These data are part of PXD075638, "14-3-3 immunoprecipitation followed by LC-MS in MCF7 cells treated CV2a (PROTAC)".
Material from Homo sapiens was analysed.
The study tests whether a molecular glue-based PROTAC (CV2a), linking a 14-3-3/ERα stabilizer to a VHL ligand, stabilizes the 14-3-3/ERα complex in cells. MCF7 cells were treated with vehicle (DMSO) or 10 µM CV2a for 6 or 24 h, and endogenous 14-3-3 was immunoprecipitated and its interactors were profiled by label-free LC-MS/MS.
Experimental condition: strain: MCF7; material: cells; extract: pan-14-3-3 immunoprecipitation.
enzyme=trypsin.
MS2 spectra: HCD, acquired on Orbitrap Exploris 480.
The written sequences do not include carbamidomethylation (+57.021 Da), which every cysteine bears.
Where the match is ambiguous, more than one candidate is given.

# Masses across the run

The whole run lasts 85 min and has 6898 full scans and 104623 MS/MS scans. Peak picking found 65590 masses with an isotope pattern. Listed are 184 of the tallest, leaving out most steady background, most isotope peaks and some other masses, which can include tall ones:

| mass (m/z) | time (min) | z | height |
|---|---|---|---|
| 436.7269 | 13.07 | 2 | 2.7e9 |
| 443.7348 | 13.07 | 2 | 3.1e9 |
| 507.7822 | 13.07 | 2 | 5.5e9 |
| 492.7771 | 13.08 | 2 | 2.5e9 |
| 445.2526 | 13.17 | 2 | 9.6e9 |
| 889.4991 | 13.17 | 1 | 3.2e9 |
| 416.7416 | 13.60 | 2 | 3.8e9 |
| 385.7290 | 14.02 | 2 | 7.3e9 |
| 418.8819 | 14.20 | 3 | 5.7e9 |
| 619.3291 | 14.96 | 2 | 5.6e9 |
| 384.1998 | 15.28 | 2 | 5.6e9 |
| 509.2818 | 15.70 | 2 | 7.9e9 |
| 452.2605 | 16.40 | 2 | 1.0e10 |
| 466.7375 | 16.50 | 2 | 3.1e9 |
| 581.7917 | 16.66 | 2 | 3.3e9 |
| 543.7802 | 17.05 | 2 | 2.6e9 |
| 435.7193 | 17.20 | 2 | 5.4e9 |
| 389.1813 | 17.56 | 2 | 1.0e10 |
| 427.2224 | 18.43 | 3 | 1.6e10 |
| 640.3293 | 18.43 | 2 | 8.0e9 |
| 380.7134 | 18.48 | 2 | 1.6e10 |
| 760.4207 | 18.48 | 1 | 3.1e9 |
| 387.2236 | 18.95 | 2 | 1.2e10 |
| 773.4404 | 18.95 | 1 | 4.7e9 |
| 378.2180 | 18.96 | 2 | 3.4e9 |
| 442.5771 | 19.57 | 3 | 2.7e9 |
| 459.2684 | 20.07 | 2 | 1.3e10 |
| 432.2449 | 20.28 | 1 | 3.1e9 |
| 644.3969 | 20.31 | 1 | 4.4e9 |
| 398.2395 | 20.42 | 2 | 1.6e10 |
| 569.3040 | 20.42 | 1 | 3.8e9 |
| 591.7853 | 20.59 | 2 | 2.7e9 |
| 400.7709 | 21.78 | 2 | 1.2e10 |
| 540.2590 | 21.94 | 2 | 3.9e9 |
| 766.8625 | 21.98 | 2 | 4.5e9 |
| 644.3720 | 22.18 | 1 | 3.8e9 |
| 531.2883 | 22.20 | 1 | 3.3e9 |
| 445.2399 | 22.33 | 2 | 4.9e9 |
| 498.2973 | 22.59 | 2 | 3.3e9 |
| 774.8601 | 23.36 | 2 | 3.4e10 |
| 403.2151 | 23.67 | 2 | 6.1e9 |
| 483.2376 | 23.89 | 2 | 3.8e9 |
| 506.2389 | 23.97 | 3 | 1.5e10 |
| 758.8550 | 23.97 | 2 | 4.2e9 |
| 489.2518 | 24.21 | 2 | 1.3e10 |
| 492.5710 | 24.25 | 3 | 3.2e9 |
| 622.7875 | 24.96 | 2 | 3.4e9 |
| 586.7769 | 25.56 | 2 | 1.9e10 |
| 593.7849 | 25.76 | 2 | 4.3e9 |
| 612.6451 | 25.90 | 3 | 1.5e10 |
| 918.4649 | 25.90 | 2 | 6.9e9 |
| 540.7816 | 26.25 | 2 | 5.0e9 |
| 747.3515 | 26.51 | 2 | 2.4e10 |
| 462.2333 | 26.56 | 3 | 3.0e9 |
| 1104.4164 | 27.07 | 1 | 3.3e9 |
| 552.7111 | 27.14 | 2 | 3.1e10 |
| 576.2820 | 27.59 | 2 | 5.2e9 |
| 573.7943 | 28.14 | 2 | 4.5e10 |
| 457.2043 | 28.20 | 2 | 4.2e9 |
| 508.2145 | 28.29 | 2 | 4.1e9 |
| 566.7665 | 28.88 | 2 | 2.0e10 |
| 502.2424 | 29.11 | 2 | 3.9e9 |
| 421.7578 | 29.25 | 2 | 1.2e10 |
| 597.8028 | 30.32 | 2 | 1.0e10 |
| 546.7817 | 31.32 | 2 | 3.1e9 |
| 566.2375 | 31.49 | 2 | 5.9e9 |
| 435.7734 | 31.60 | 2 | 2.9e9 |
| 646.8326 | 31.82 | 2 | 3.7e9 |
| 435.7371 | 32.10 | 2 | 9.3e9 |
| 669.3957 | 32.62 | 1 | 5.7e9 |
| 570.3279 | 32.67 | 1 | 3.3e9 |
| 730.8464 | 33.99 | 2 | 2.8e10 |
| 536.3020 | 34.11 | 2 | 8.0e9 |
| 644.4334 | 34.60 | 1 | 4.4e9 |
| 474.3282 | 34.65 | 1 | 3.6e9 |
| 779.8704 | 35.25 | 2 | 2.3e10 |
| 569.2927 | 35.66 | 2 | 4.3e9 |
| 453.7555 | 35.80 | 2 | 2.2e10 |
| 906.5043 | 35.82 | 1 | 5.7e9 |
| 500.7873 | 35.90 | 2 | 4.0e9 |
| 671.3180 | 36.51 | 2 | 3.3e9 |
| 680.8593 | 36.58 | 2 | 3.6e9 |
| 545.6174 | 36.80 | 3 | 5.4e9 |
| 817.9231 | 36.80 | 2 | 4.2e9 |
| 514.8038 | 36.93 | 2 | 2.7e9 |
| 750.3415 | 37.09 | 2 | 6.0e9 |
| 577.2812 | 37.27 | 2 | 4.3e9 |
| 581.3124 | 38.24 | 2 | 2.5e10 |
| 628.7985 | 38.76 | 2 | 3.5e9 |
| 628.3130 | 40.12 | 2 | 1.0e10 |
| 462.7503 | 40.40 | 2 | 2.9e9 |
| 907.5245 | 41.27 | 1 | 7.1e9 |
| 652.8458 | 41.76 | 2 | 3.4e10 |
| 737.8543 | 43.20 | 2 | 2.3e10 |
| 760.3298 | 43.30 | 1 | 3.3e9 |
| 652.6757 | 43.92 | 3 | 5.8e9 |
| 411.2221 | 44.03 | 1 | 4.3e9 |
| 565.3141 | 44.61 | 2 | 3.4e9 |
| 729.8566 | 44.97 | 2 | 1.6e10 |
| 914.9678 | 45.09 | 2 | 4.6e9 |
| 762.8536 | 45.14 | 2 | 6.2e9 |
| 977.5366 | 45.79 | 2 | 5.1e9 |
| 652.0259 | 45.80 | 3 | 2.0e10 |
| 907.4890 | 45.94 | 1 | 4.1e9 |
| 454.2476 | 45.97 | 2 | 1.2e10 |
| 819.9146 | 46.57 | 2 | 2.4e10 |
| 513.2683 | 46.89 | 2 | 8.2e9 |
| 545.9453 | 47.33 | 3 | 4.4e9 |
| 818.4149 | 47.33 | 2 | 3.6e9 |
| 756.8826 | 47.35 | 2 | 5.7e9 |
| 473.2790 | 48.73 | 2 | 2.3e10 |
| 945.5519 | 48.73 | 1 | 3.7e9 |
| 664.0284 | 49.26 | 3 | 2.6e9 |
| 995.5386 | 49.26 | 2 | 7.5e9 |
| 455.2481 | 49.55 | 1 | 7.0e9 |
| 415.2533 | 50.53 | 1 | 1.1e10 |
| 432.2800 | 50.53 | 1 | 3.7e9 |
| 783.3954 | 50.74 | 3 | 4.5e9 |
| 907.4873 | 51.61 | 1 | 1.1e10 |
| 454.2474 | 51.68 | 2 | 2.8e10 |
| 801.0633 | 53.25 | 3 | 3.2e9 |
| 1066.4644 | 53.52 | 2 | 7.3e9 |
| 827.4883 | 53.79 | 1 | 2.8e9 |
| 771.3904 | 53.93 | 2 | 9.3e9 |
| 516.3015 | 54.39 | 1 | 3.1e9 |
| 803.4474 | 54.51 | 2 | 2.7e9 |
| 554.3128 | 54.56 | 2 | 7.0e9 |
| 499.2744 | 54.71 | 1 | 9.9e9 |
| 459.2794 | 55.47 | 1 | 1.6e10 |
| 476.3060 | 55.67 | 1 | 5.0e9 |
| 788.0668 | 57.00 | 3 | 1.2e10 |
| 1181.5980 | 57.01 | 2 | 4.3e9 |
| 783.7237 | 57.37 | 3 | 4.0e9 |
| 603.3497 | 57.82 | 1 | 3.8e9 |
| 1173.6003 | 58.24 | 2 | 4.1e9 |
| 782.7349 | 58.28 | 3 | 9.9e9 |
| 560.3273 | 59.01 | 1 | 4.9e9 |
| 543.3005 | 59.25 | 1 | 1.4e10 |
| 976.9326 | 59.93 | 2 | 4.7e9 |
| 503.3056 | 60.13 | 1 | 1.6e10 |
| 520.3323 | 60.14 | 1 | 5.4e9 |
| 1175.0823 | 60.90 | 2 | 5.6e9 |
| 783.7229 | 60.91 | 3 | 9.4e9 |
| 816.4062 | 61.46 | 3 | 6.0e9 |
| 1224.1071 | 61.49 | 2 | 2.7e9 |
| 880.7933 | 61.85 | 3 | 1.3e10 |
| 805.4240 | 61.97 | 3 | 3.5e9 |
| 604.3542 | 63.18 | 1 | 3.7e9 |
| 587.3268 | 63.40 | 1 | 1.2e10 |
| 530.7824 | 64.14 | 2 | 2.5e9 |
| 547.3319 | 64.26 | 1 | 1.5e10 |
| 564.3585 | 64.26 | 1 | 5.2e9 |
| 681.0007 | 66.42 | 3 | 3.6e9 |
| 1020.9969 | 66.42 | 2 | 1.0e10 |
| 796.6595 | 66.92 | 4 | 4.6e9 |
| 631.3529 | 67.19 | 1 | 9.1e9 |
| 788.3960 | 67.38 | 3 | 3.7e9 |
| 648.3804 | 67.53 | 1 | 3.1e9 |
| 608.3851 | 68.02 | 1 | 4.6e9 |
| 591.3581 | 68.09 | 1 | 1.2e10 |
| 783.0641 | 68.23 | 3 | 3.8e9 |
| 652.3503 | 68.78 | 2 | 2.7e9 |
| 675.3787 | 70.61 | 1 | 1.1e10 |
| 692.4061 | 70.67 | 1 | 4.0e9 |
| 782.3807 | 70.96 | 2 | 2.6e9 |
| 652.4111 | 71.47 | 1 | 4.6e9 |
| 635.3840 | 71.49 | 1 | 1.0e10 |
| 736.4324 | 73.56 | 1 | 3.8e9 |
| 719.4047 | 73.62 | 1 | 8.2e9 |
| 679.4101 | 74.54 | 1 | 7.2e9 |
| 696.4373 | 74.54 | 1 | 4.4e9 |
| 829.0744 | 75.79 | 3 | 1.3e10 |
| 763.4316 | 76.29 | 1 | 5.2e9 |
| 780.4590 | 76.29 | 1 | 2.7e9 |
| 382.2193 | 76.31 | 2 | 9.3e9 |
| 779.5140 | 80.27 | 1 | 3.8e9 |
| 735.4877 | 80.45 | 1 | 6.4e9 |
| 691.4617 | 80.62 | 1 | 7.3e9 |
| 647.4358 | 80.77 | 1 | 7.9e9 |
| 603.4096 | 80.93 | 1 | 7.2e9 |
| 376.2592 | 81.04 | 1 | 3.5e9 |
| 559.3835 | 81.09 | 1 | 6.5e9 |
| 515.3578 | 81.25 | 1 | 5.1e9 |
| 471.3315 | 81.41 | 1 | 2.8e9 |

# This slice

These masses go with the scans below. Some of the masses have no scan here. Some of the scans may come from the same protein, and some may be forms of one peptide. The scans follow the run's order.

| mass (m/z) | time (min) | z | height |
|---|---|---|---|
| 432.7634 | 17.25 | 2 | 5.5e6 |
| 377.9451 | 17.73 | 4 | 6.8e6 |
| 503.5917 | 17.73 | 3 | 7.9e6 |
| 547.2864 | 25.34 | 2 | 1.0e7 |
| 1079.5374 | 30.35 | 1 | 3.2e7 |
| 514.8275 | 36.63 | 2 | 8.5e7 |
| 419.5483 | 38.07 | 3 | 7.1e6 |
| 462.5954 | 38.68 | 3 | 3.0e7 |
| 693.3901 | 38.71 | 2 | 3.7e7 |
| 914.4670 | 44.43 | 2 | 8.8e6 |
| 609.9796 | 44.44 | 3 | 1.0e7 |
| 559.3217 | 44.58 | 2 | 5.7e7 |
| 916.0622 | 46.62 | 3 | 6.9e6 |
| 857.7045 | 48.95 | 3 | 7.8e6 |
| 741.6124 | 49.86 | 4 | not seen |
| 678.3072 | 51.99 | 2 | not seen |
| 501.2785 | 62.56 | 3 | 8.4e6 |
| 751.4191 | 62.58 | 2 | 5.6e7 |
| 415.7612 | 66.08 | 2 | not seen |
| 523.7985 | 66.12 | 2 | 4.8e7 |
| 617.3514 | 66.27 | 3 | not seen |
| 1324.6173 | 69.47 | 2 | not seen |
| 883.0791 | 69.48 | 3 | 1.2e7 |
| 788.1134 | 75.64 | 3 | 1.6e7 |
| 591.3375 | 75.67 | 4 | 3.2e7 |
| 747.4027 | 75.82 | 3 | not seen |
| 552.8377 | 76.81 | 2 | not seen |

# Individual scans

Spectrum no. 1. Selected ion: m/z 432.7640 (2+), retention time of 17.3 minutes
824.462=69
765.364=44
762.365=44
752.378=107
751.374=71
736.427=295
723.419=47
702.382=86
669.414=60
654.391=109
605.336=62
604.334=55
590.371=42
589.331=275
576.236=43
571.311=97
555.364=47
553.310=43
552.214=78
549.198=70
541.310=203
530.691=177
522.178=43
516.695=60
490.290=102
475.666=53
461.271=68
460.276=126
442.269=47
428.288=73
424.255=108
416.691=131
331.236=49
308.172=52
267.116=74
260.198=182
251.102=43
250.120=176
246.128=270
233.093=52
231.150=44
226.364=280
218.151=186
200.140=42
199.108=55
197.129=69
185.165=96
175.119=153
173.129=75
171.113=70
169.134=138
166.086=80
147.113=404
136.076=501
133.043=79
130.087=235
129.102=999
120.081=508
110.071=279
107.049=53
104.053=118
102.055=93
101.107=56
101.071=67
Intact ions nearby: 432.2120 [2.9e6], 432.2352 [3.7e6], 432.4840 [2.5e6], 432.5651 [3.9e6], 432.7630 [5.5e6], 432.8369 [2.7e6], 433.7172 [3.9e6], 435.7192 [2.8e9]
Fragment annotation: y1 +K = 147.11, y2 +L = 260.20, y4 +TE = 490.29, y6 +FV = 736.43, b5 = 605.34, y1-H2O = 129.10, y1-NH3 = 130.09, a1 = 101.11, precursor-NH3++ = 424.26, immonium E = 102.06, immonium F = 120.08
Proposed peptides:
#1 KFVTELK [fairly high, 90%]
Source protein: Protein furry homolog-like (FRYL, O94915)

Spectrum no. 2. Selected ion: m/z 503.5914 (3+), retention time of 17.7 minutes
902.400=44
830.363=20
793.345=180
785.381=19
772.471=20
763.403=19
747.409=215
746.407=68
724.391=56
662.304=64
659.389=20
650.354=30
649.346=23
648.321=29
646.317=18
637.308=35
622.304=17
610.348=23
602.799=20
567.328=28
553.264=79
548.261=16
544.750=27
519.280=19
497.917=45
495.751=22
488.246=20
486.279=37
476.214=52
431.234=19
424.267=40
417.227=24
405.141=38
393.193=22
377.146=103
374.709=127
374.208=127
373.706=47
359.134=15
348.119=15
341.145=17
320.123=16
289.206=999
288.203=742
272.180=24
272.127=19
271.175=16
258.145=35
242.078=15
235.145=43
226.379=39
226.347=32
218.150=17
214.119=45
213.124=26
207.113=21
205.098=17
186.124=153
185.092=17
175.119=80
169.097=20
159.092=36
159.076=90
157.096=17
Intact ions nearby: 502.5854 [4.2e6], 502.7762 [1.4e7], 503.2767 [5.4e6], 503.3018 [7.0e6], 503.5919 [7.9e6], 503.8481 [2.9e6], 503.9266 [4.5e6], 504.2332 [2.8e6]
Fragment annotation: y2 +AK = 218.15, y5 +DVS = 519.28, y6 +E = 648.32, y7 +H = 785.38, y7++ = 393.19, b4 = 424.27, b5 +W = 610.35, b6 +N = 724.39, b8++ +HE = 495.75, b9++ +D = 553.26, b10++ +V = 602.80, b11++ +S = 646.32, b9-NH3++ = 544.75, b11-H2O++ = 637.31, precursor-NH3+++ = 497.92, immonium W = 159.09
Proposed peptides:
#1 RGPLWNHEDVSAK [fairly high, 90%]
Source protein: Protein furry homolog-like (FRYL, O94915)

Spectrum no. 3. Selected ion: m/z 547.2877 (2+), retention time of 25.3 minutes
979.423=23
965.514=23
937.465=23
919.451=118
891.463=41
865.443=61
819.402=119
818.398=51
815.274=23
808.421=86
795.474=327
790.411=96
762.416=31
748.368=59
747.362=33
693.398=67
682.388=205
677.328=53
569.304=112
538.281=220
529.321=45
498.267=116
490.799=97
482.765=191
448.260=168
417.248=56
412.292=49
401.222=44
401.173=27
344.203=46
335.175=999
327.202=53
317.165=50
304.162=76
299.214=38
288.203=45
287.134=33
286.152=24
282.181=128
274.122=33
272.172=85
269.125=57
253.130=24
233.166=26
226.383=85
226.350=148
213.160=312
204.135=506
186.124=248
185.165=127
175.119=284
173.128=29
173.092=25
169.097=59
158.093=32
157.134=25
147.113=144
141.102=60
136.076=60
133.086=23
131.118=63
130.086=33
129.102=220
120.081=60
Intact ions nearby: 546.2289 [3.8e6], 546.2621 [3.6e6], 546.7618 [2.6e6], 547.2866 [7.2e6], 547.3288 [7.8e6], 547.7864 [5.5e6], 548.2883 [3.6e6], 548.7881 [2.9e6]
Fragment annotation: y1 +R = 175.12, y2 +E = 304.16, y3 +L = 417.25, y5 +YL = 693.40, y6 +D = 808.42, y7++ +R = 482.77, b2 +ER = 286.15, b5 +DYL = 677.33, b6 +L = 790.41, b7 +E = 919.45, y1-NH3 = 158.09, y2-NH3 = 287.13, b2-NH3 = 269.13, a6 = 762.42, a7 = 891.46, precursor-H2O++ = 538.28, immonium Y = 136.08
Proposed peptides:
#1 ERDYLLER [high, 99%]
Source protein: Protein furry homolog-like (FRYL, O94915)

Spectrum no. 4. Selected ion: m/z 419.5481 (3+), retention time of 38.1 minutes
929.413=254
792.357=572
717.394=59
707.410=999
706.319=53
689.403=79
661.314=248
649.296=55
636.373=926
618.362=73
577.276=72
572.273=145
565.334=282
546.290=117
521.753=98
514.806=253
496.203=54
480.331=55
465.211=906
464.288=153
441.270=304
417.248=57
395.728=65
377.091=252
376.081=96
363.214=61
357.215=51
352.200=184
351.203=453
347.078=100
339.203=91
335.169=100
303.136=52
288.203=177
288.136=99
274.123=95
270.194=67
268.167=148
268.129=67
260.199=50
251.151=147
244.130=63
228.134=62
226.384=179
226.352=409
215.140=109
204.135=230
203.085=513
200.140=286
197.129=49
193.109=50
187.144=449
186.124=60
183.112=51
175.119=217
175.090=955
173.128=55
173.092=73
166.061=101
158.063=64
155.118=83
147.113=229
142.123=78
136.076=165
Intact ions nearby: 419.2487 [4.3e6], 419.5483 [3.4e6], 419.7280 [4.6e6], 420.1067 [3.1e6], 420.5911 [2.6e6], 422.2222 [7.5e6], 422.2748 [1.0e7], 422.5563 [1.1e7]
Fragment annotation: y1 +R = 175.12, y2 +L = 288.20, y3 +E = 417.25, y4 +E = 546.29, y5 +D = 661.31, y6 +M = 792.36, y7 +H = 929.41, y7++ = 465.21, y8++ +I = 521.75, y9++ +T = 572.27, b2 +LT = 215.14, y2-H2O = 270.19, b2-H2O = 197.13, a2 = 187.14, internal TIH = 352.20
Proposed peptides:
#1 LTIHMDEELR [high, 99%]
Source protein: Protein furry homolog-like (FRYL, O94915)
Looks chimeric with: MAATLFGK, 2+, precursor 419.73. Ions: y1 = 147.11, b2 = 203.09, y2 = 204.14, b3 = 274.12, y3 = 351.20, y4 = 464.29, y5 = 565.33, y6 = 636.37, y7 = 707.41

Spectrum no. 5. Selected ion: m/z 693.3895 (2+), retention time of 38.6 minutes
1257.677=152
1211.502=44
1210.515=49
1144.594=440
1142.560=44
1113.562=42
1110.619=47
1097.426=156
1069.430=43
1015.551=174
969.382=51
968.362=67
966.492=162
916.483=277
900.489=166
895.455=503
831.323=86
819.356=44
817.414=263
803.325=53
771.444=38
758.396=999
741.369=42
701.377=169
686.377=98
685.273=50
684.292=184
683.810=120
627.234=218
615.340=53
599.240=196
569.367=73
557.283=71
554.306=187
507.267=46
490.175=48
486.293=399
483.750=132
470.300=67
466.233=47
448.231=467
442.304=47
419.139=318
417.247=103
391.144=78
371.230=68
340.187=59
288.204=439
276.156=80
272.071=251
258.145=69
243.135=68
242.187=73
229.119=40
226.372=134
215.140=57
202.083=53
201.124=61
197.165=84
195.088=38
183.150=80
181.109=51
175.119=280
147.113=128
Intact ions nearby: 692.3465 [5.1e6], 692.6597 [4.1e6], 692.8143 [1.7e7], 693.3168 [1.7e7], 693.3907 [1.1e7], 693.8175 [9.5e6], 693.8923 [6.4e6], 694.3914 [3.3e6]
Fragment annotation: y1 +K = 147.11, y2 +E = 276.16, y4 +PL = 486.29, y5 +E = 615.34, y6 +A = 686.38, y7 +M = 817.41, y8 +V = 916.48, y9 +V = 1015.55, y10 +E = 1144.59, y11 +I = 1257.68, b2 +KI = 242.19, b3 +E = 371.23, b4 +V = 470.30, b5 +V = 569.37, b7 +MA = 771.44, b8 +E = 900.49, b10 +PL = 1110.62, y2-H2O = 258.15, a4 = 442.30, internal EPL = 340.19
Proposed peptides:
#1 KIEVVMAEPLEK [high, 99%]
Source protein: Protein furry homolog-like (FRYL, O94915)

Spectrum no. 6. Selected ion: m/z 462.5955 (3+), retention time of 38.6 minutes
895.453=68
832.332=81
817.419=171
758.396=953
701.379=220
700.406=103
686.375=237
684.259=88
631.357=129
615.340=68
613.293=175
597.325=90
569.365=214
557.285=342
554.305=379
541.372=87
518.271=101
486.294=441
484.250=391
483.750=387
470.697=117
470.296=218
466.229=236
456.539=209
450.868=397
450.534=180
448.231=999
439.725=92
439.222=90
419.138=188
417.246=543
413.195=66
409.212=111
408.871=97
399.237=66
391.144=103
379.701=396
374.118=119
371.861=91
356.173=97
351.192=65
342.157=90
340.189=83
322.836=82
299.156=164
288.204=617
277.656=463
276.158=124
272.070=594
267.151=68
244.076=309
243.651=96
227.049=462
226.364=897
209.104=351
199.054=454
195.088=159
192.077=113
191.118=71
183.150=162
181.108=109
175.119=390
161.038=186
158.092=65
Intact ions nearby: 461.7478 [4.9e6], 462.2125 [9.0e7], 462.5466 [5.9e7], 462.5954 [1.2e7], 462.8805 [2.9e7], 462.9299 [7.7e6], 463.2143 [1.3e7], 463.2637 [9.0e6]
The same neutral mass as scan 5, at another charge and at about the same time. Shared peaks include that scan's b4, b5, y2, y4, y5, y6 and y7.
Fragment annotation: y2 +EK = 276.16, y4 +PL = 486.29, y4++ = 243.65, y5 +E = 615.34, y6 +A = 686.38, y7 +M = 817.42, y7++ = 409.21, b4 = 470.30, b5 +V = 569.37, b6 +M = 700.41, y5-H2O = 597.33, a5 = 541.37
Proposed peptides:
#1 KIEVVMAEPLEK [fairly high, 90%]
Source protein: Protein furry homolog-like (FRYL, O94915)

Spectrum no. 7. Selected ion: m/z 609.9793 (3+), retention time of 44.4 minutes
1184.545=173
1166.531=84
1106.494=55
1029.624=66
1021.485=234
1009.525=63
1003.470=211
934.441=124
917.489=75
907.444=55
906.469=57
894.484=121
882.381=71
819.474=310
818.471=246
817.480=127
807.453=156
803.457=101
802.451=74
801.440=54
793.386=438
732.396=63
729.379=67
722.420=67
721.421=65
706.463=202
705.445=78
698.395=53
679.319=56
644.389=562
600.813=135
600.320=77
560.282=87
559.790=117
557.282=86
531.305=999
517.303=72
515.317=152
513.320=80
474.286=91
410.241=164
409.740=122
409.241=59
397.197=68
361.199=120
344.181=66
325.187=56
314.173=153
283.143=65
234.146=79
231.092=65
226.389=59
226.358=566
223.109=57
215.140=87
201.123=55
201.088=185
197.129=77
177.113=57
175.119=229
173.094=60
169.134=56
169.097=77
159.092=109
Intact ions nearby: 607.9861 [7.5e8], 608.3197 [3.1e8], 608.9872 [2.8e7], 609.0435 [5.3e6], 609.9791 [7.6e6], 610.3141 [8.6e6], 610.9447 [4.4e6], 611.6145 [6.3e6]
Fragment annotation: y1 +R = 175.12, y2 +W = 361.20, y3 +L = 474.29, y4 +G = 531.31, y5 +I = 644.39, y6 +Y = 807.45, y7 +S = 894.48, b7 = 732.40, b9 +SD = 934.44, b10 +S = 1021.49, b11 +Y = 1184.55, b3-NH3 = 325.19, b10-H2O = 1003.47, b11-H2O = 1166.53, immonium W = 159.09
Proposed peptides:
#1 KVNTTTSSDSYIGLWR [high, 99%]
Source protein: Protein furry homolog-like (FRYL, O94915)

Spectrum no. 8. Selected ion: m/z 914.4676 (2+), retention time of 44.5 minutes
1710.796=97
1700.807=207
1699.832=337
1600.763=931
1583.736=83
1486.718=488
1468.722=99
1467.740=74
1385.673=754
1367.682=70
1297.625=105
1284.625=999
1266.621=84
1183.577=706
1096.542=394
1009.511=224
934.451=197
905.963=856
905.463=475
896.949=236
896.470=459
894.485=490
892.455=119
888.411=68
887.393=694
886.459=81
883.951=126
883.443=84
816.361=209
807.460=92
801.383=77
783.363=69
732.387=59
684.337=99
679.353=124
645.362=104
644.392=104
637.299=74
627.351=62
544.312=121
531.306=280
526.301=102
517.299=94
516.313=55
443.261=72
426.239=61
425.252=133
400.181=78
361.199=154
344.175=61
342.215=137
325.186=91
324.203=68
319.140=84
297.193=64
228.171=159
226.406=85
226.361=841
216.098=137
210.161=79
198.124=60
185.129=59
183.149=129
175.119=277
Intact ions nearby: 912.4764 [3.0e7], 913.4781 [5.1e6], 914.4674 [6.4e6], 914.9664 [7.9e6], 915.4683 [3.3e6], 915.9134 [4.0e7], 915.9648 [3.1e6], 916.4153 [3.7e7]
Same neutral mass as scan 7, in a different charge state and at about the same time. The peaks in common include that scan's b7, b9, y1, y2, y4, y5, y6 and y7.
Fragment annotation: y1 +R = 175.12, y2 +W = 361.20, y4 +GL = 531.31, y5 +I = 644.39, y6 +Y = 807.46, y7 +S = 894.49, y8 +D = 1009.51, y9 +S = 1096.54, y10 +S = 1183.58, y11 +T = 1284.63, y12 +T = 1385.67, y13 +T = 1486.72, y14 +N = 1600.76, y15 +V = 1699.83, b2 +KV = 228.17, b3 +N = 342.22, b4 +T = 443.26, b5 +T = 544.31, b6 +T = 645.36, b7 +S = 732.39, b9 +SD = 934.45, b12 +SYI = 1297.63, b14 +GL = 1467.74, y2-NH3 = 344.18, y11-H2O = 1266.62, y12-H2O++ = 684.34, y13-H2O = 1468.72, y14-NH3 = 1583.74, b2-H2O = 210.16, b3-H2O = 324.20, b3-NH3 = 325.19, b4-H2O = 425.25, b4-NH3 = 426.24, b5-H2O = 526.30, b6-H2O = 627.35, a5 = 516.31, precursor-H2O++ = 905.46, precursor-NH3++ = 905.96, internal NT = 216.10
Proposed peptides:
#1 KVNTTTSSDSYIGLWR [high, 99%]
Source protein: Protein furry homolog-like (FRYL, O94915)

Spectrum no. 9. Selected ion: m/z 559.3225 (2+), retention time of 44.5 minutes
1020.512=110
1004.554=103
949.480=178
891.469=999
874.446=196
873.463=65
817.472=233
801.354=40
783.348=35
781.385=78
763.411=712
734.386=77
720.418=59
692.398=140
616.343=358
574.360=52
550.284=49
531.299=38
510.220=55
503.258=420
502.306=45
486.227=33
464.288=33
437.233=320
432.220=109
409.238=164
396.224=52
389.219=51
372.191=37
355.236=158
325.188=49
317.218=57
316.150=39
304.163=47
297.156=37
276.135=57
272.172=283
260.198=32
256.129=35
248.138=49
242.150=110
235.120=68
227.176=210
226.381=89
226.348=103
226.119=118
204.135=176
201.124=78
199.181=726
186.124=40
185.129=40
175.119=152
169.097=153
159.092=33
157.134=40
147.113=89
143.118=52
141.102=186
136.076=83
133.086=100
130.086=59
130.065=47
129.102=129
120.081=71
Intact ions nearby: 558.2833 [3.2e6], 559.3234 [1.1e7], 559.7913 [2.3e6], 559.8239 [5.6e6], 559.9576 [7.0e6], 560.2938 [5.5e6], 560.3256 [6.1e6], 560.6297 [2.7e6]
Fragment annotation: y1 +R = 175.12, y2 +E = 304.16, y3 +Q = 432.22, y4 +A = 503.26, y5 +I = 616.34, y6 +F = 763.41, y7 +Q = 891.47, y8 +I = 1004.55, b2 +II = 227.18, b3 +Q = 355.24, b4 +F = 502.31, y4-NH3 = 486.23, y7-H2O = 873.46, y7-NH3 = 874.45, y7-H2O++ = 437.23, a2 = 199.18, internal IA-CO = 157.13, internal IA = 185.13, internal IQ = 242.15, internal QF-CO = 248.14, internal QF = 276.14, internal IQF = 389.22, immonium F = 120.08
Proposed peptides:
#1 IIQFIAQER [high, 99%]
Source protein: Protein furry homolog-like (FRYL, O94915) (or a close relative)

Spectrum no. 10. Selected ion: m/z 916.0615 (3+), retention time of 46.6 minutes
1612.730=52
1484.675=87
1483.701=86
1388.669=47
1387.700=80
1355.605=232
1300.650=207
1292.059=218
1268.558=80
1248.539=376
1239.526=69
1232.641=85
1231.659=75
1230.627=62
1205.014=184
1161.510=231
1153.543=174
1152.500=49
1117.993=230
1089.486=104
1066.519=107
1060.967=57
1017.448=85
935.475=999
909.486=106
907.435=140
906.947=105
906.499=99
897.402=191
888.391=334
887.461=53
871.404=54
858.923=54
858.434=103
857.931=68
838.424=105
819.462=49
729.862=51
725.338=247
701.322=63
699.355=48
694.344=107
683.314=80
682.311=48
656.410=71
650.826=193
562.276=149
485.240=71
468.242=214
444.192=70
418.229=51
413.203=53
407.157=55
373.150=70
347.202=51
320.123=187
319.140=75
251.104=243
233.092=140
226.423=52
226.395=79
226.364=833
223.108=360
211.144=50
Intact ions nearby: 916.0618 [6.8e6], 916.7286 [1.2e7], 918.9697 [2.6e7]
Fragment annotation: y4 = 562.28, y5 +Y = 725.34, y6 +L = 838.42, y7 +P = 935.48, y7++ = 468.24, y8 +M = 1066.52, y9 +S = 1153.54, y10 +D = 1268.56, y11 +S = 1355.61, y12 +K = 1483.70, y13 +E = 1612.73, y14++ +E = 871.40, y16++ +YE = 1017.45, y17++ +S = 1060.97, y18++ +G = 1089.49, y19++ +G = 1117.99, y20++ +S = 1161.51, y21++ +S = 1205.01, y22++ +S = 1248.54, y23++ +S = 1292.06, b2 +YS = 251.10, y20-H2O++ = 1152.50, y22-H2O++ = 1239.53, b2-H2O = 233.09, b3-H2O = 320.12, b4-H2O = 407.16, a2 = 223.11, internal PL = 211.14
Proposed peptides:
#1 YSSSSGGSYEEEKSDSMPLYSNWR [high, 99%]
Source protein: Protein furry homolog-like (FRYL, O94915)

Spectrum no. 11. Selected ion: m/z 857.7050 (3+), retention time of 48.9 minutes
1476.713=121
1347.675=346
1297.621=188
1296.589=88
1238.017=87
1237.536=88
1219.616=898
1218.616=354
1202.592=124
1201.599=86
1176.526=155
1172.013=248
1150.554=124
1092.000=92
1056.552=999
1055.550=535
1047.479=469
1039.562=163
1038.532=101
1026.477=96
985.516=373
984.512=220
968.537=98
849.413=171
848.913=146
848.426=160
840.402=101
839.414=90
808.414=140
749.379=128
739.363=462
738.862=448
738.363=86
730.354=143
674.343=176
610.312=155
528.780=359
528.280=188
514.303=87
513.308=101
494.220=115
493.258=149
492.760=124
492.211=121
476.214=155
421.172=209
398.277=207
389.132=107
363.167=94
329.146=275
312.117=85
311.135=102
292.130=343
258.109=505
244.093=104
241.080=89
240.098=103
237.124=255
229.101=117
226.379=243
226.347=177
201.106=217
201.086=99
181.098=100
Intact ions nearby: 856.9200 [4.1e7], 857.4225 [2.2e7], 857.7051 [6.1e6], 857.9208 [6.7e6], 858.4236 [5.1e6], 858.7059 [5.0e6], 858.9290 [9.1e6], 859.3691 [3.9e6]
Fragment annotation: y3++ +GER = 181.10, y9 = 1047.48, y10 +E = 1176.53, y18++ = 1026.48, y19++ +M = 1092.00, y20++ +C = 1172.01, y21++ +M = 1237.54, b2 +PM = 229.10, b3 +C = 389.13, a2 = 201.11
Proposed peptides:
#1 PMCMTSVQMSNKEPEDMITGER [medium, 80%]
#2 another sequence or form [very low, 20%]
Source protein: Protein furry homolog-like (FRYL, O94915), if the peptide is right

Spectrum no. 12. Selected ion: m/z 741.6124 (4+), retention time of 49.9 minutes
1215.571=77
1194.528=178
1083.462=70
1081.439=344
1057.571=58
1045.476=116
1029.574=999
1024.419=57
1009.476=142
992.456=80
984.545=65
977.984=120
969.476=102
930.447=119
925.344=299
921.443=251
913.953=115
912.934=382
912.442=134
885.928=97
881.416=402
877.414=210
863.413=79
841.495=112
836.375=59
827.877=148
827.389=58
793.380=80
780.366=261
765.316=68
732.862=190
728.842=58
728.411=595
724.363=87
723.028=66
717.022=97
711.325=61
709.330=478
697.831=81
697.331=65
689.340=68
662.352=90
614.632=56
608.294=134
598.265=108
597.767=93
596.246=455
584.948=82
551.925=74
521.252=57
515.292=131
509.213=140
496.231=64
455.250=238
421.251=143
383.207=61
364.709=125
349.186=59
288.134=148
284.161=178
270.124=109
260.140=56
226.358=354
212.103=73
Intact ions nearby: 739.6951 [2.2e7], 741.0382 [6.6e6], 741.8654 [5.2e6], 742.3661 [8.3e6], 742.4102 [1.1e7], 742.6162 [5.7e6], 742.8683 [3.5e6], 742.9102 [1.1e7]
Fragment annotation: y3 +SSR = 349.19, y4 +C = 509.21, y5 +S = 596.25, y6 +L = 709.33, y7 +A = 780.37, y8 +T = 881.42, y9 +Q = 1009.48, b16++ = 885.93, b17++ +A = 921.44, b17+++ = 614.63, b18++ +L = 977.98, b26+++ = 930.45, y8-H2O = 863.41, y9-NH3 = 992.46, y9-H2O++ = 496.23, b15-H2O++ = 827.39, b15-NH3++ = 827.88, b16-NH3++ = 877.41, b17-H2O++ = 912.44, b17-NH3++ = 912.93, b18-NH3++ = 969.48
Proposed peptides:
#1 QSSSEGIHLEHHLSEVALQTALSCSSR [fairly high, 90%]
Source protein: Protein furry homolog-like (FRYL, O94915)

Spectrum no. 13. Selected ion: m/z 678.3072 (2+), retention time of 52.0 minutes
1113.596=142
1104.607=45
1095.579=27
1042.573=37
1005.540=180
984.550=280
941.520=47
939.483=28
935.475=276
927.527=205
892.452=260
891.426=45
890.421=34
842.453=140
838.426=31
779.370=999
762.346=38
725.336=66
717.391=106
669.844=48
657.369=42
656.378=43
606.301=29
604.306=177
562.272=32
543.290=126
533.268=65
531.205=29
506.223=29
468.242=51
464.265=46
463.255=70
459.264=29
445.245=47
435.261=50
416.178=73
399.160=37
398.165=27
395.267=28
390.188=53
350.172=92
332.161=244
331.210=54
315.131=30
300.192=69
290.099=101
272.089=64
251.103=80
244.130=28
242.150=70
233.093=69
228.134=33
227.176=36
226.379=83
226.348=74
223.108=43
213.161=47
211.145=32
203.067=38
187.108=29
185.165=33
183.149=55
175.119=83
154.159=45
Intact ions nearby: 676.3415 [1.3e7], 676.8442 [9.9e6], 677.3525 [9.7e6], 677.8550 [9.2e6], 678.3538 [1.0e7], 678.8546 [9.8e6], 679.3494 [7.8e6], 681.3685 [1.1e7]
Compared with scan 10, the neutral mass is about 1390.56 Da lighter. Recurring here: that scan's y4, y5, y6, y7 and y7++.
Fragment annotation: y1 +R = 175.12, y4 +SNW = 562.27, y5 +Y = 725.34, y6 +L = 838.43, y7 +P = 935.48, y7++ = 468.24, b2 +SD = 203.07, b3 +S = 290.10, b3-H2O = 272.09
Proposed peptides:
#1 SDSMPLYSNWR [fairly high, 90%]
Source protein: Protein furry homolog-like (FRYL, O94915)
Looks chimeric with: QDATVWIPSPSR, 2+, precursor 678.86. Ions: b3 = 315.13, b4 = 416.18, y5 = 543.29, y6 = 656.38, y7 = 842.45, y8 = 941.52, y9 = 1042.57

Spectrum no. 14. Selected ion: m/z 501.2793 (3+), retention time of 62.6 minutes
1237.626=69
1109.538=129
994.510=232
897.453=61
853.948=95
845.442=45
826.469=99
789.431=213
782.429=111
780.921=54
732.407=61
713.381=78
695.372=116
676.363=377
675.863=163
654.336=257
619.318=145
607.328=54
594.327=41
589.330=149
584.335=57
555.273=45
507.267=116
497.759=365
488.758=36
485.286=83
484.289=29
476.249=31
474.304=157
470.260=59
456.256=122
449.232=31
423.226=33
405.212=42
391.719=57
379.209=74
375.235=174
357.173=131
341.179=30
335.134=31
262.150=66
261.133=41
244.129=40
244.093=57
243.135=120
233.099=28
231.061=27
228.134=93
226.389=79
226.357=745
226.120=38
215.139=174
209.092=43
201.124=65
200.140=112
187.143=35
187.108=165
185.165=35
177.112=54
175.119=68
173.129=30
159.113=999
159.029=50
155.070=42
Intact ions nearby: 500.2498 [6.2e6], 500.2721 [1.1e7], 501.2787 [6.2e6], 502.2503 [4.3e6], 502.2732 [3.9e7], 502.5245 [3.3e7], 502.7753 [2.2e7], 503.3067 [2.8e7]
Fragment annotation: y1 +R = 175.12, y2 +S = 262.15, y3 +L = 375.24, y4 +V = 474.30, y5 +D = 589.33, y6 +S = 676.36, b2 +QP = 226.12, b7 = 713.38, b8 +L = 826.47, b2-NH3 = 209.09, b4-NH3 = 423.23, b6-H2O = 594.33, b7-H2O = 695.37
Proposed peptides:
#1 QPLTATTLSDVLSR [high, 99%]
Source protein: Protein furry homolog-like (FRYL, O94915)
Looks chimeric with: SVLENLIKDPDKFQFGR, 4+, precursor 502.27. Ions: b2 = 187.11, y3 = 379.21, y4 = 507.27, y5 = 654.34, y6 = 782.43, y7 = 897.45, y8 = 994.51, y9 = 1109.54, y10 = 1237.63

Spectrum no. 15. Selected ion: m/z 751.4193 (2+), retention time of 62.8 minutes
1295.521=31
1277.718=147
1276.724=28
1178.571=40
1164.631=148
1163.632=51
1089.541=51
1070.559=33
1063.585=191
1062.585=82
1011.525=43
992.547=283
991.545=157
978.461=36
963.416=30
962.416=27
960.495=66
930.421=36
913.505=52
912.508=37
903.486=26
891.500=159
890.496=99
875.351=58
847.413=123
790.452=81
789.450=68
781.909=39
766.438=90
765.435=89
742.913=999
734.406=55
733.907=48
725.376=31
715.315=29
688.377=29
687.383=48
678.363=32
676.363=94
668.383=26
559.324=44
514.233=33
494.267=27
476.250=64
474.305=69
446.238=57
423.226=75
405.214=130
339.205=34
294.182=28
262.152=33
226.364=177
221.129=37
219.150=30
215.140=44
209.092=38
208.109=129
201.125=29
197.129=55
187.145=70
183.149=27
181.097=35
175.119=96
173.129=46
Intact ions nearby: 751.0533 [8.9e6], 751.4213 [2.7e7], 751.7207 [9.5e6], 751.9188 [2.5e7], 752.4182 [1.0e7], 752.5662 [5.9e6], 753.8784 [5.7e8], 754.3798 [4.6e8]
The same neutral mass as scan 14, at another charge and at about the same time. The peaks in common include that scan's y1, y2, y4 and y6.
Fragment annotation: y1 +R = 175.12, y2 +S = 262.15, y4 +VL = 474.31, y6 +SD = 676.36, y7 +L = 789.45, y8 +T = 890.50, y9 +T = 991.55, y10 +A = 1062.59, y11 +T = 1163.63, y12 +L = 1276.72, y13++ +P = 687.38, b3 +QPL = 339.21, b9 = 913.51, b2-H2O = 208.11, b2-NH3 = 209.09, b4-NH3 = 423.23, b5-NH3 = 494.27, precursor-NH3++ = 742.91, internal LS-CO = 173.13, internal LT-CO = 187.15, internal LT-H2O = 197.13, internal LS = 201.13, internal LT = 215.14
Proposed peptides:
#1 QPLTATTLSDVLSR [fairly high, 90%]
Source protein: Protein furry homolog-like (FRYL, O94915)

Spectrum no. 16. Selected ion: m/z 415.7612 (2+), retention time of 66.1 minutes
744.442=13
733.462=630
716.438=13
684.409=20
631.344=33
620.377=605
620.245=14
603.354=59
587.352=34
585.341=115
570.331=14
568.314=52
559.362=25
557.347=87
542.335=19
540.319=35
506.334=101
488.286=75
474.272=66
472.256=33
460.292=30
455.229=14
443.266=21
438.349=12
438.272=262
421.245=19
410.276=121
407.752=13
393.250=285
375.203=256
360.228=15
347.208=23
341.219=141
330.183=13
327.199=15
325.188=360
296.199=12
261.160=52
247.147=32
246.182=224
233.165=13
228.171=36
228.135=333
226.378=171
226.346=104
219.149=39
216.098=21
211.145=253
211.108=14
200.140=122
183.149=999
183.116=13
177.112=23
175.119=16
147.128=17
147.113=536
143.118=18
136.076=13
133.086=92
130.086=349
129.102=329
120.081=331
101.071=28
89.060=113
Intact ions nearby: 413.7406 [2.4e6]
Fragment annotation: y1 +K = 147.11, y2 +V = 246.18, y3 +F = 393.25, y4 +I = 506.33, y5 +N = 620.38, y6 +L = 733.46, b2 +PL = 211.15, b3 +N = 325.19, b4 +I = 438.27, b5 +F = 585.34, b6 +V = 684.41, y1-H2O = 129.10, y1-NH3 = 130.09, y2-H2O = 228.17, y5-NH3 = 603.35, y6-NH3 = 716.44, b4-NH3 = 421.25, b5-NH3 = 568.31, a2 = 183.15, a4 = 410.28, a5 = 557.35, internal LN-CO = 200.14, internal LN = 228.14, internal IF-CO = 233.17, internal IF = 261.16, internal LNI = 341.22, internal IFV = 360.23, internal NIF = 375.20, internal NIFV = 474.27, internal LNIF = 488.29, immonium F = 120.08
Proposed peptides:
#1 PLNIFVK [high, 99%]
Source protein: Protein furry homolog-like (FRYL, O94915) (or a close relative)

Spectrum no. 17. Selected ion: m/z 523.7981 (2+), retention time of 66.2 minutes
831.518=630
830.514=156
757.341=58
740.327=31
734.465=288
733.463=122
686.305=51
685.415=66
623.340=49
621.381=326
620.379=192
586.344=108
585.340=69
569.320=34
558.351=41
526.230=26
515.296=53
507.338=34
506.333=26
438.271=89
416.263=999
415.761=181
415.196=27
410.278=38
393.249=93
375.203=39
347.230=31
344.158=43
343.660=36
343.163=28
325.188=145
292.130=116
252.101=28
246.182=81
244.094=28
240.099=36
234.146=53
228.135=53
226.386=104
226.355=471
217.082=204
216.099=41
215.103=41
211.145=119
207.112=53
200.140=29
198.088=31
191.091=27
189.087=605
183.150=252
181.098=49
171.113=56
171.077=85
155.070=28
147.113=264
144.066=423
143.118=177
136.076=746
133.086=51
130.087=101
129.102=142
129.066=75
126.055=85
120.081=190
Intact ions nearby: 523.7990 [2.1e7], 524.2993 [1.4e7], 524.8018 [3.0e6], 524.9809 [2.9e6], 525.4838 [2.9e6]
Against scan 16, the neutral mass is about 216.07 Da heavier. Shared peaks include that scan's y1, y2, y3, y4, y5 and y6.
Fragment annotation: y1 +K = 147.11, y2 +V = 246.18, y3 +F = 393.25, y4 +I = 506.33, y5 +N = 620.38, y6 +L = 733.46, y7 +P = 830.51, y7++ = 415.76, b2 +DT = 217.08, y1-H2O = 129.10, y1-NH3 = 130.09, a2 = 189.09, internal PLN = 325.19, internal NIF = 375.20, internal PLNI = 438.27, internal PLNIF = 585.34, immonium F = 120.08
Proposed peptides:
#1 DTPLNIFVK [high, 99%]
Source protein: Protein furry homolog-like (FRYL, O94915)

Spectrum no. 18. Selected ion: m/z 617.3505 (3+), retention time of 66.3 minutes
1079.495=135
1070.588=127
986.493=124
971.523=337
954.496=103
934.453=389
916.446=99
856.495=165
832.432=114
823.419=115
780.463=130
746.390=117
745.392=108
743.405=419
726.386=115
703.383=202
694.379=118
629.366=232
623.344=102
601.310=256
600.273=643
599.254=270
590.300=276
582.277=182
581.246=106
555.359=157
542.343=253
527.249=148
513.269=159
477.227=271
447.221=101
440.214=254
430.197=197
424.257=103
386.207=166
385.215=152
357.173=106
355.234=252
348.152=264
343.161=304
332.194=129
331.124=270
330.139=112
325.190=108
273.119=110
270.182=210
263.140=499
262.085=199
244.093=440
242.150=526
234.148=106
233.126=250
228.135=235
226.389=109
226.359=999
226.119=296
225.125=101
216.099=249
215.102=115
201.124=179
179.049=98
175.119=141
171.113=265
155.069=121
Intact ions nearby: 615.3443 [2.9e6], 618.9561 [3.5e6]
Fragment annotation: y3 +NAK = 332.19, y6 +SPI = 629.37, y7 +N = 743.41, y8 +I = 856.50, y9 +D = 971.52, y10 +V = 1070.59, b2 +LQ = 242.15, b3 +L = 355.23, b5 +LS = 555.36, b7 +PQ = 780.46, y2-NH3 = 201.12, y7-NH3 = 726.39, y9-NH3 = 954.50, b2-NH3 = 225.13, internal PQV = 325.19, internal QVD = 343.16, internal DINS = 430.20, internal PQVD = 440.21
Proposed peptides:
#1 LQLLSPQVDINSPINAK [high, 99%]
Source protein: Protein furry homolog-like (FRYL, O94915)

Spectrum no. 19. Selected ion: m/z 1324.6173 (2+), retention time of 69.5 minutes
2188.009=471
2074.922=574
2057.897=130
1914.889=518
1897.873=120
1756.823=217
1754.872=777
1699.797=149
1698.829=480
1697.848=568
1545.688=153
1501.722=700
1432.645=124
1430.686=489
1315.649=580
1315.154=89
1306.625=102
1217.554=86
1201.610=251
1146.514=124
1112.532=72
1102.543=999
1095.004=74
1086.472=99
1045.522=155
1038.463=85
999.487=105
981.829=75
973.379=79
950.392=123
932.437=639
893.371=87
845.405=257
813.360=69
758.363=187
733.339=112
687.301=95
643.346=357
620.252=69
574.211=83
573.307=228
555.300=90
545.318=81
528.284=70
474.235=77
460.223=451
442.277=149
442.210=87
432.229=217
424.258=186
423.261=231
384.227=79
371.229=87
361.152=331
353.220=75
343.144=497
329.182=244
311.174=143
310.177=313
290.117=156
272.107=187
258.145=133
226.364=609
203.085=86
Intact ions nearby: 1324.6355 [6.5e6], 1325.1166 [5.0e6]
Fragment annotation: y2 +YK = 310.18, y3 +L = 423.26, y5 +GY = 643.35, y7 +SD = 845.41, y8 +S = 932.44, y9 +L = 1045.52, y10 +G = 1102.54, y11 +V = 1201.61, y12 +N = 1315.65, y13 +D = 1430.69, y14 +A = 1501.72, y16 +PV = 1697.85, y17 +G = 1754.87, y18 +C = 1914.89, y19 +C = 2074.92, y20 +L = 2188.01, b2 +AM = 203.09, b3 +S = 290.12, b4 +A = 361.15, b5 +V = 460.22, b6 +L = 573.31, b7 +C = 733.34, b8 +C = 893.37, b9 +G = 950.39, b11 +PV = 1146.51, b12 +A = 1217.55, b15 +DNV = 1545.69, y18-NH3 = 1897.87, y19-NH3 = 2057.90, b3-H2O = 272.11, b4-H2O = 343.14, b5-H2O = 442.21, b6-H2O = 555.30, a5 = 432.23, internal SAV = 258.15, internal SAVL = 371.23, internal NVGL = 384.23
Proposed peptides:
#1 AMSAVLCCGPVADNVGLSSDGYLYK as its M+1 isotope [high, 99%]
Source protein: Protein furry homolog-like (FRYL, O94915)

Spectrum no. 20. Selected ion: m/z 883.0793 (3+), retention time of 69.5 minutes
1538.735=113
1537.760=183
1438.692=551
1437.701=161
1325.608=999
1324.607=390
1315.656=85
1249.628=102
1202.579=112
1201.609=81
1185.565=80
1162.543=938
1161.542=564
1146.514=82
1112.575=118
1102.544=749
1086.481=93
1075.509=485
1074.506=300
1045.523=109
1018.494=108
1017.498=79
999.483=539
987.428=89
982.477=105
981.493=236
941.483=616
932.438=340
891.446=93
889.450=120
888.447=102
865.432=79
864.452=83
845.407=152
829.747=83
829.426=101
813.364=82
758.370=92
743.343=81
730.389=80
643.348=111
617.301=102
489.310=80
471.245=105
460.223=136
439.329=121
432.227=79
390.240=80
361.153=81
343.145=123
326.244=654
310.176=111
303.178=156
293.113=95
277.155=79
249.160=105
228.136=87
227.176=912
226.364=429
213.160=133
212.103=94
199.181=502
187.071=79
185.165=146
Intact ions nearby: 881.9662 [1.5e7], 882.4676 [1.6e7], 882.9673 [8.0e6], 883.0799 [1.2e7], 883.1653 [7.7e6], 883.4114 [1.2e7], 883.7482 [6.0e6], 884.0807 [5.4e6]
Fragment annotation: y2 +YK = 310.18, y5 +GYL = 643.35, y6 +D = 758.37, y7 +S = 845.41, y8 +S = 932.44, y9 +L = 1045.52, y10 +G = 1102.54, y11 +V = 1201.61, y12 +N = 1315.66, b4 = 361.15, b5 +V = 460.22, b11 = 1146.51, b4-H2O = 343.15, a5 = 432.23
Proposed peptides:
#1 AMSAVLCCGPVADNVGLSSDGYLYK [high, 99%]
Source protein: Protein furry homolog-like (FRYL, O94915)
Looks chimeric with: LLVLYSGEDDELLQR, 2+, precursor 881.97. Ions: b2 = 227.18, y2 = 303.18, b3 = 326.24, b4 = 439.33, y7 = 888.45, y9 = 1074.51, y10 = 1161.54, y11 = 1324.61

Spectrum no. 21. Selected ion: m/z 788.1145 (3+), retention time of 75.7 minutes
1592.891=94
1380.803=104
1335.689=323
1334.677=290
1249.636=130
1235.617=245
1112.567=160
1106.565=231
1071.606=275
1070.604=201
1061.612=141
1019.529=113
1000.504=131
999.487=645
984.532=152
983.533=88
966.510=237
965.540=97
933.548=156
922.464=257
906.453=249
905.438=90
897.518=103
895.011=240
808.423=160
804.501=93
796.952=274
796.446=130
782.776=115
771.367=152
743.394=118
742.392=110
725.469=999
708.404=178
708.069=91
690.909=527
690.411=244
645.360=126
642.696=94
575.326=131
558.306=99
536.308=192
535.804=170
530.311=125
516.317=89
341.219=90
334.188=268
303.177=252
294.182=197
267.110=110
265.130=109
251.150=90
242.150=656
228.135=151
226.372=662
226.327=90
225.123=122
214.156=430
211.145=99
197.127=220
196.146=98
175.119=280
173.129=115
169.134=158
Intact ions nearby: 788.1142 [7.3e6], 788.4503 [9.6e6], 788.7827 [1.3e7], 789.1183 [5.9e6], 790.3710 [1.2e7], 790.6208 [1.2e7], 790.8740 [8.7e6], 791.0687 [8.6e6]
Fragment annotation: y2 +FK = 294.18, y7 = 804.50, y8 +E = 933.55, y9 +H = 1070.60, y9++ = 535.80, y12++ +PLV = 690.41, y14++ +PD = 796.45, b2 +QI = 242.15, b5 +PVH = 575.33, b9 = 983.53, b2-NH3 = 225.12, b5-NH3 = 558.31, b9-NH3 = 966.51, a2 = 214.16, internal PVH = 334.19, internal LNL = 341.22, internal PVHPV = 530.31, y9++ 13C = 536.31
Proposed peptides:
#1 QIPVHPVPDPLVHEVLNLAFK [fairly high, 90%]
Source protein: Protein furry homolog-like (FRYL, O94915)

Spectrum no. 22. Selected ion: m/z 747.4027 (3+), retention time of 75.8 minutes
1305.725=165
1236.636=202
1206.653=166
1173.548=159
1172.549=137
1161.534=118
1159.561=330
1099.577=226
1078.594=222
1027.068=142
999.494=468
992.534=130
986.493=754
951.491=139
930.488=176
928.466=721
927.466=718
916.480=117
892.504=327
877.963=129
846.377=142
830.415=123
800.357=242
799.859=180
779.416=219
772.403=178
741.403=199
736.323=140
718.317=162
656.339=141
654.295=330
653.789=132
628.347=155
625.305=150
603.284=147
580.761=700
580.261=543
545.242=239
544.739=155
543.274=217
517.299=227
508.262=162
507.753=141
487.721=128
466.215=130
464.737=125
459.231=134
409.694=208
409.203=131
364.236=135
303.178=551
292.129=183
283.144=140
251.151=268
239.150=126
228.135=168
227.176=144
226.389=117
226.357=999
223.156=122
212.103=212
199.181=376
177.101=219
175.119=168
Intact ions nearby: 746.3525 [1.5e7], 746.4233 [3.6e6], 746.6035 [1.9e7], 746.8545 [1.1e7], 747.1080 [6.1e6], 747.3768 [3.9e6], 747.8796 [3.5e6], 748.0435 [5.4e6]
Fragment annotation: y4 = 466.22, y7 +SLI = 779.42, y8 +I = 892.50, y10 +SV = 1078.59, y11 +Q = 1206.65, y12 +V = 1305.73, b2-H2O = 239.15, b7-H2O++ = 409.20, b7-NH3++ = 409.69, b8-NH3++ = 459.23, b9-H2O++ = 508.26, precursor-NH3+++ = 741.40
Proposed peptides:
#1 QKEQSPHVVQSVISLIMGMK as its M+1 isotope [medium, 70%]
#2 another sequence or form [very low, 30%]
Source protein: Protein furry homolog-like (FRYL, O94915), if the peptide is right

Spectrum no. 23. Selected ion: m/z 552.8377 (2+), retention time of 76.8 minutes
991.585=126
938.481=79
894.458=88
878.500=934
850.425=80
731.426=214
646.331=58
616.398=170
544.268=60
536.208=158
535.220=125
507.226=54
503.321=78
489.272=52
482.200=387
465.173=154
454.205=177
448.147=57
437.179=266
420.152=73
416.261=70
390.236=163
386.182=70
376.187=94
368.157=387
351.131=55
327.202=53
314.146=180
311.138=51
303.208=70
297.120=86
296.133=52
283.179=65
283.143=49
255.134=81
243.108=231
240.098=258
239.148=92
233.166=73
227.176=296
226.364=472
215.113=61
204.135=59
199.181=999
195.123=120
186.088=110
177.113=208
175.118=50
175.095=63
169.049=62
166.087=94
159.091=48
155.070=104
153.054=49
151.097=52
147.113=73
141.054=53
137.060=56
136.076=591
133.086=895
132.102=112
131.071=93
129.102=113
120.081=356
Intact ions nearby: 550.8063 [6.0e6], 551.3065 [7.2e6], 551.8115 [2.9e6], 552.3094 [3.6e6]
Fragment annotation: y1 +K = 147.11, y2 +G = 204.14, y3 +V = 303.21, y4 +S = 390.24, y5 +L = 503.32, y6 +L = 616.40, y7 +D = 731.43, y8 +F = 878.50, y9 +I = 991.59, b2 +II = 227.18, b4 +FD = 489.27, y1-H2O = 129.10, a2 = 199.18, internal IFD = 376.19, immonium F = 120.08
Proposed peptides:
#1 IIFDLLSVGK [high, 99%]
Source protein: Protein furry homolog-like (FRYL, O94915)

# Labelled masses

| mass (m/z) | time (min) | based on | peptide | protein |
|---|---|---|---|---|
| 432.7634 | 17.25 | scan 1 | KFVTELK | FRYL |
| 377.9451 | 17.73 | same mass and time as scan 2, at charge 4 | RGPLWNHEDVSAK | FRYL |
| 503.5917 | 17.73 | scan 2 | RGPLWNHEDVSAK | FRYL |
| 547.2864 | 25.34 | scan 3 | ERDYLLER | FRYL |
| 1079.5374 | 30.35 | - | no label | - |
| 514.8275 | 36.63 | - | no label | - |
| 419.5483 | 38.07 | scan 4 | LTIHMDEELR | FRYL |
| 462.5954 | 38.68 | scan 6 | KIEVVMAEPLEK | FRYL |
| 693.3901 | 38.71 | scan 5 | KIEVVMAEPLEK | FRYL |
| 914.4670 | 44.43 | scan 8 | KVNTTTSSDSYIGLWR | FRYL |
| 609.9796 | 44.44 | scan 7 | KVNTTTSSDSYIGLWR | FRYL |
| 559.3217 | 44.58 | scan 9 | IIQFIAQER | FRYL (or a close relative) |
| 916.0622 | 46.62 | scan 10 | YSSSSGGSYEEEKSDSMPLYSNWR | FRYL |
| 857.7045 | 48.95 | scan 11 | PMCMTSVQMSNKEPEDMITGER (uncertain) | FRYL, if the peptide is right |
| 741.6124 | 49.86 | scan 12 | QSSSEGIHLEHHLSEVALQTALSCSSR | FRYL |
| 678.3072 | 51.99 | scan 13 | SDSMPLYSNWR | FRYL |
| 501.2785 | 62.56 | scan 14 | QPLTATTLSDVLSR | FRYL |
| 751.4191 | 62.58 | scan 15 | QPLTATTLSDVLSR | FRYL |
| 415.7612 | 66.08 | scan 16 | PLNIFVK | FRYL (or a close relative) |
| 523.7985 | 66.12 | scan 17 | DTPLNIFVK | FRYL |
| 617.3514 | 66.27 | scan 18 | LQLLSPQVDINSPINAK | FRYL |
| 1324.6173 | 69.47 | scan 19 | AMSAVLCCGPVADNVGLSSDGYLYK as its M+1 isotope | FRYL |
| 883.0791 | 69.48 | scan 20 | AMSAVLCCGPVADNVGLSSDGYLYK | FRYL |
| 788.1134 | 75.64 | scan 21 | QIPVHPVPDPLVHEVLNLAFK | FRYL |
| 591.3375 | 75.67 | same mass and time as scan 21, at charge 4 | QIPVHPVPDPLVHEVLNLAFK | FRYL |
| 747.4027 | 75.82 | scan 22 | QKEQSPHVVQSVISLIMGMK as its M+1 isotope (uncertain) | FRYL, if the peptide is right |
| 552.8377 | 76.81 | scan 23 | IIFDLLSVGK | FRYL |

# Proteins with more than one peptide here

- Scans 1, 2, 3, 4, 5, 6, 7, 8, 9, 10, 12, 13, 14, 15, 16, 17, 18, 19, 20, 21 and 23: 17 peptides of Protein furry homolog-like (FRYL, O94915). These scans cover residues 31-42, 111-118, 137-157, 198-204, 401-418, 426-435, 584-593, 833-865, 1111-1135, 1532-1555, 1762-1774, 1797-1823 and 1838-1851 of its 3013 residues. 2 of the peptides could also come from a close relative. Scans 11 and 22 may belong here too.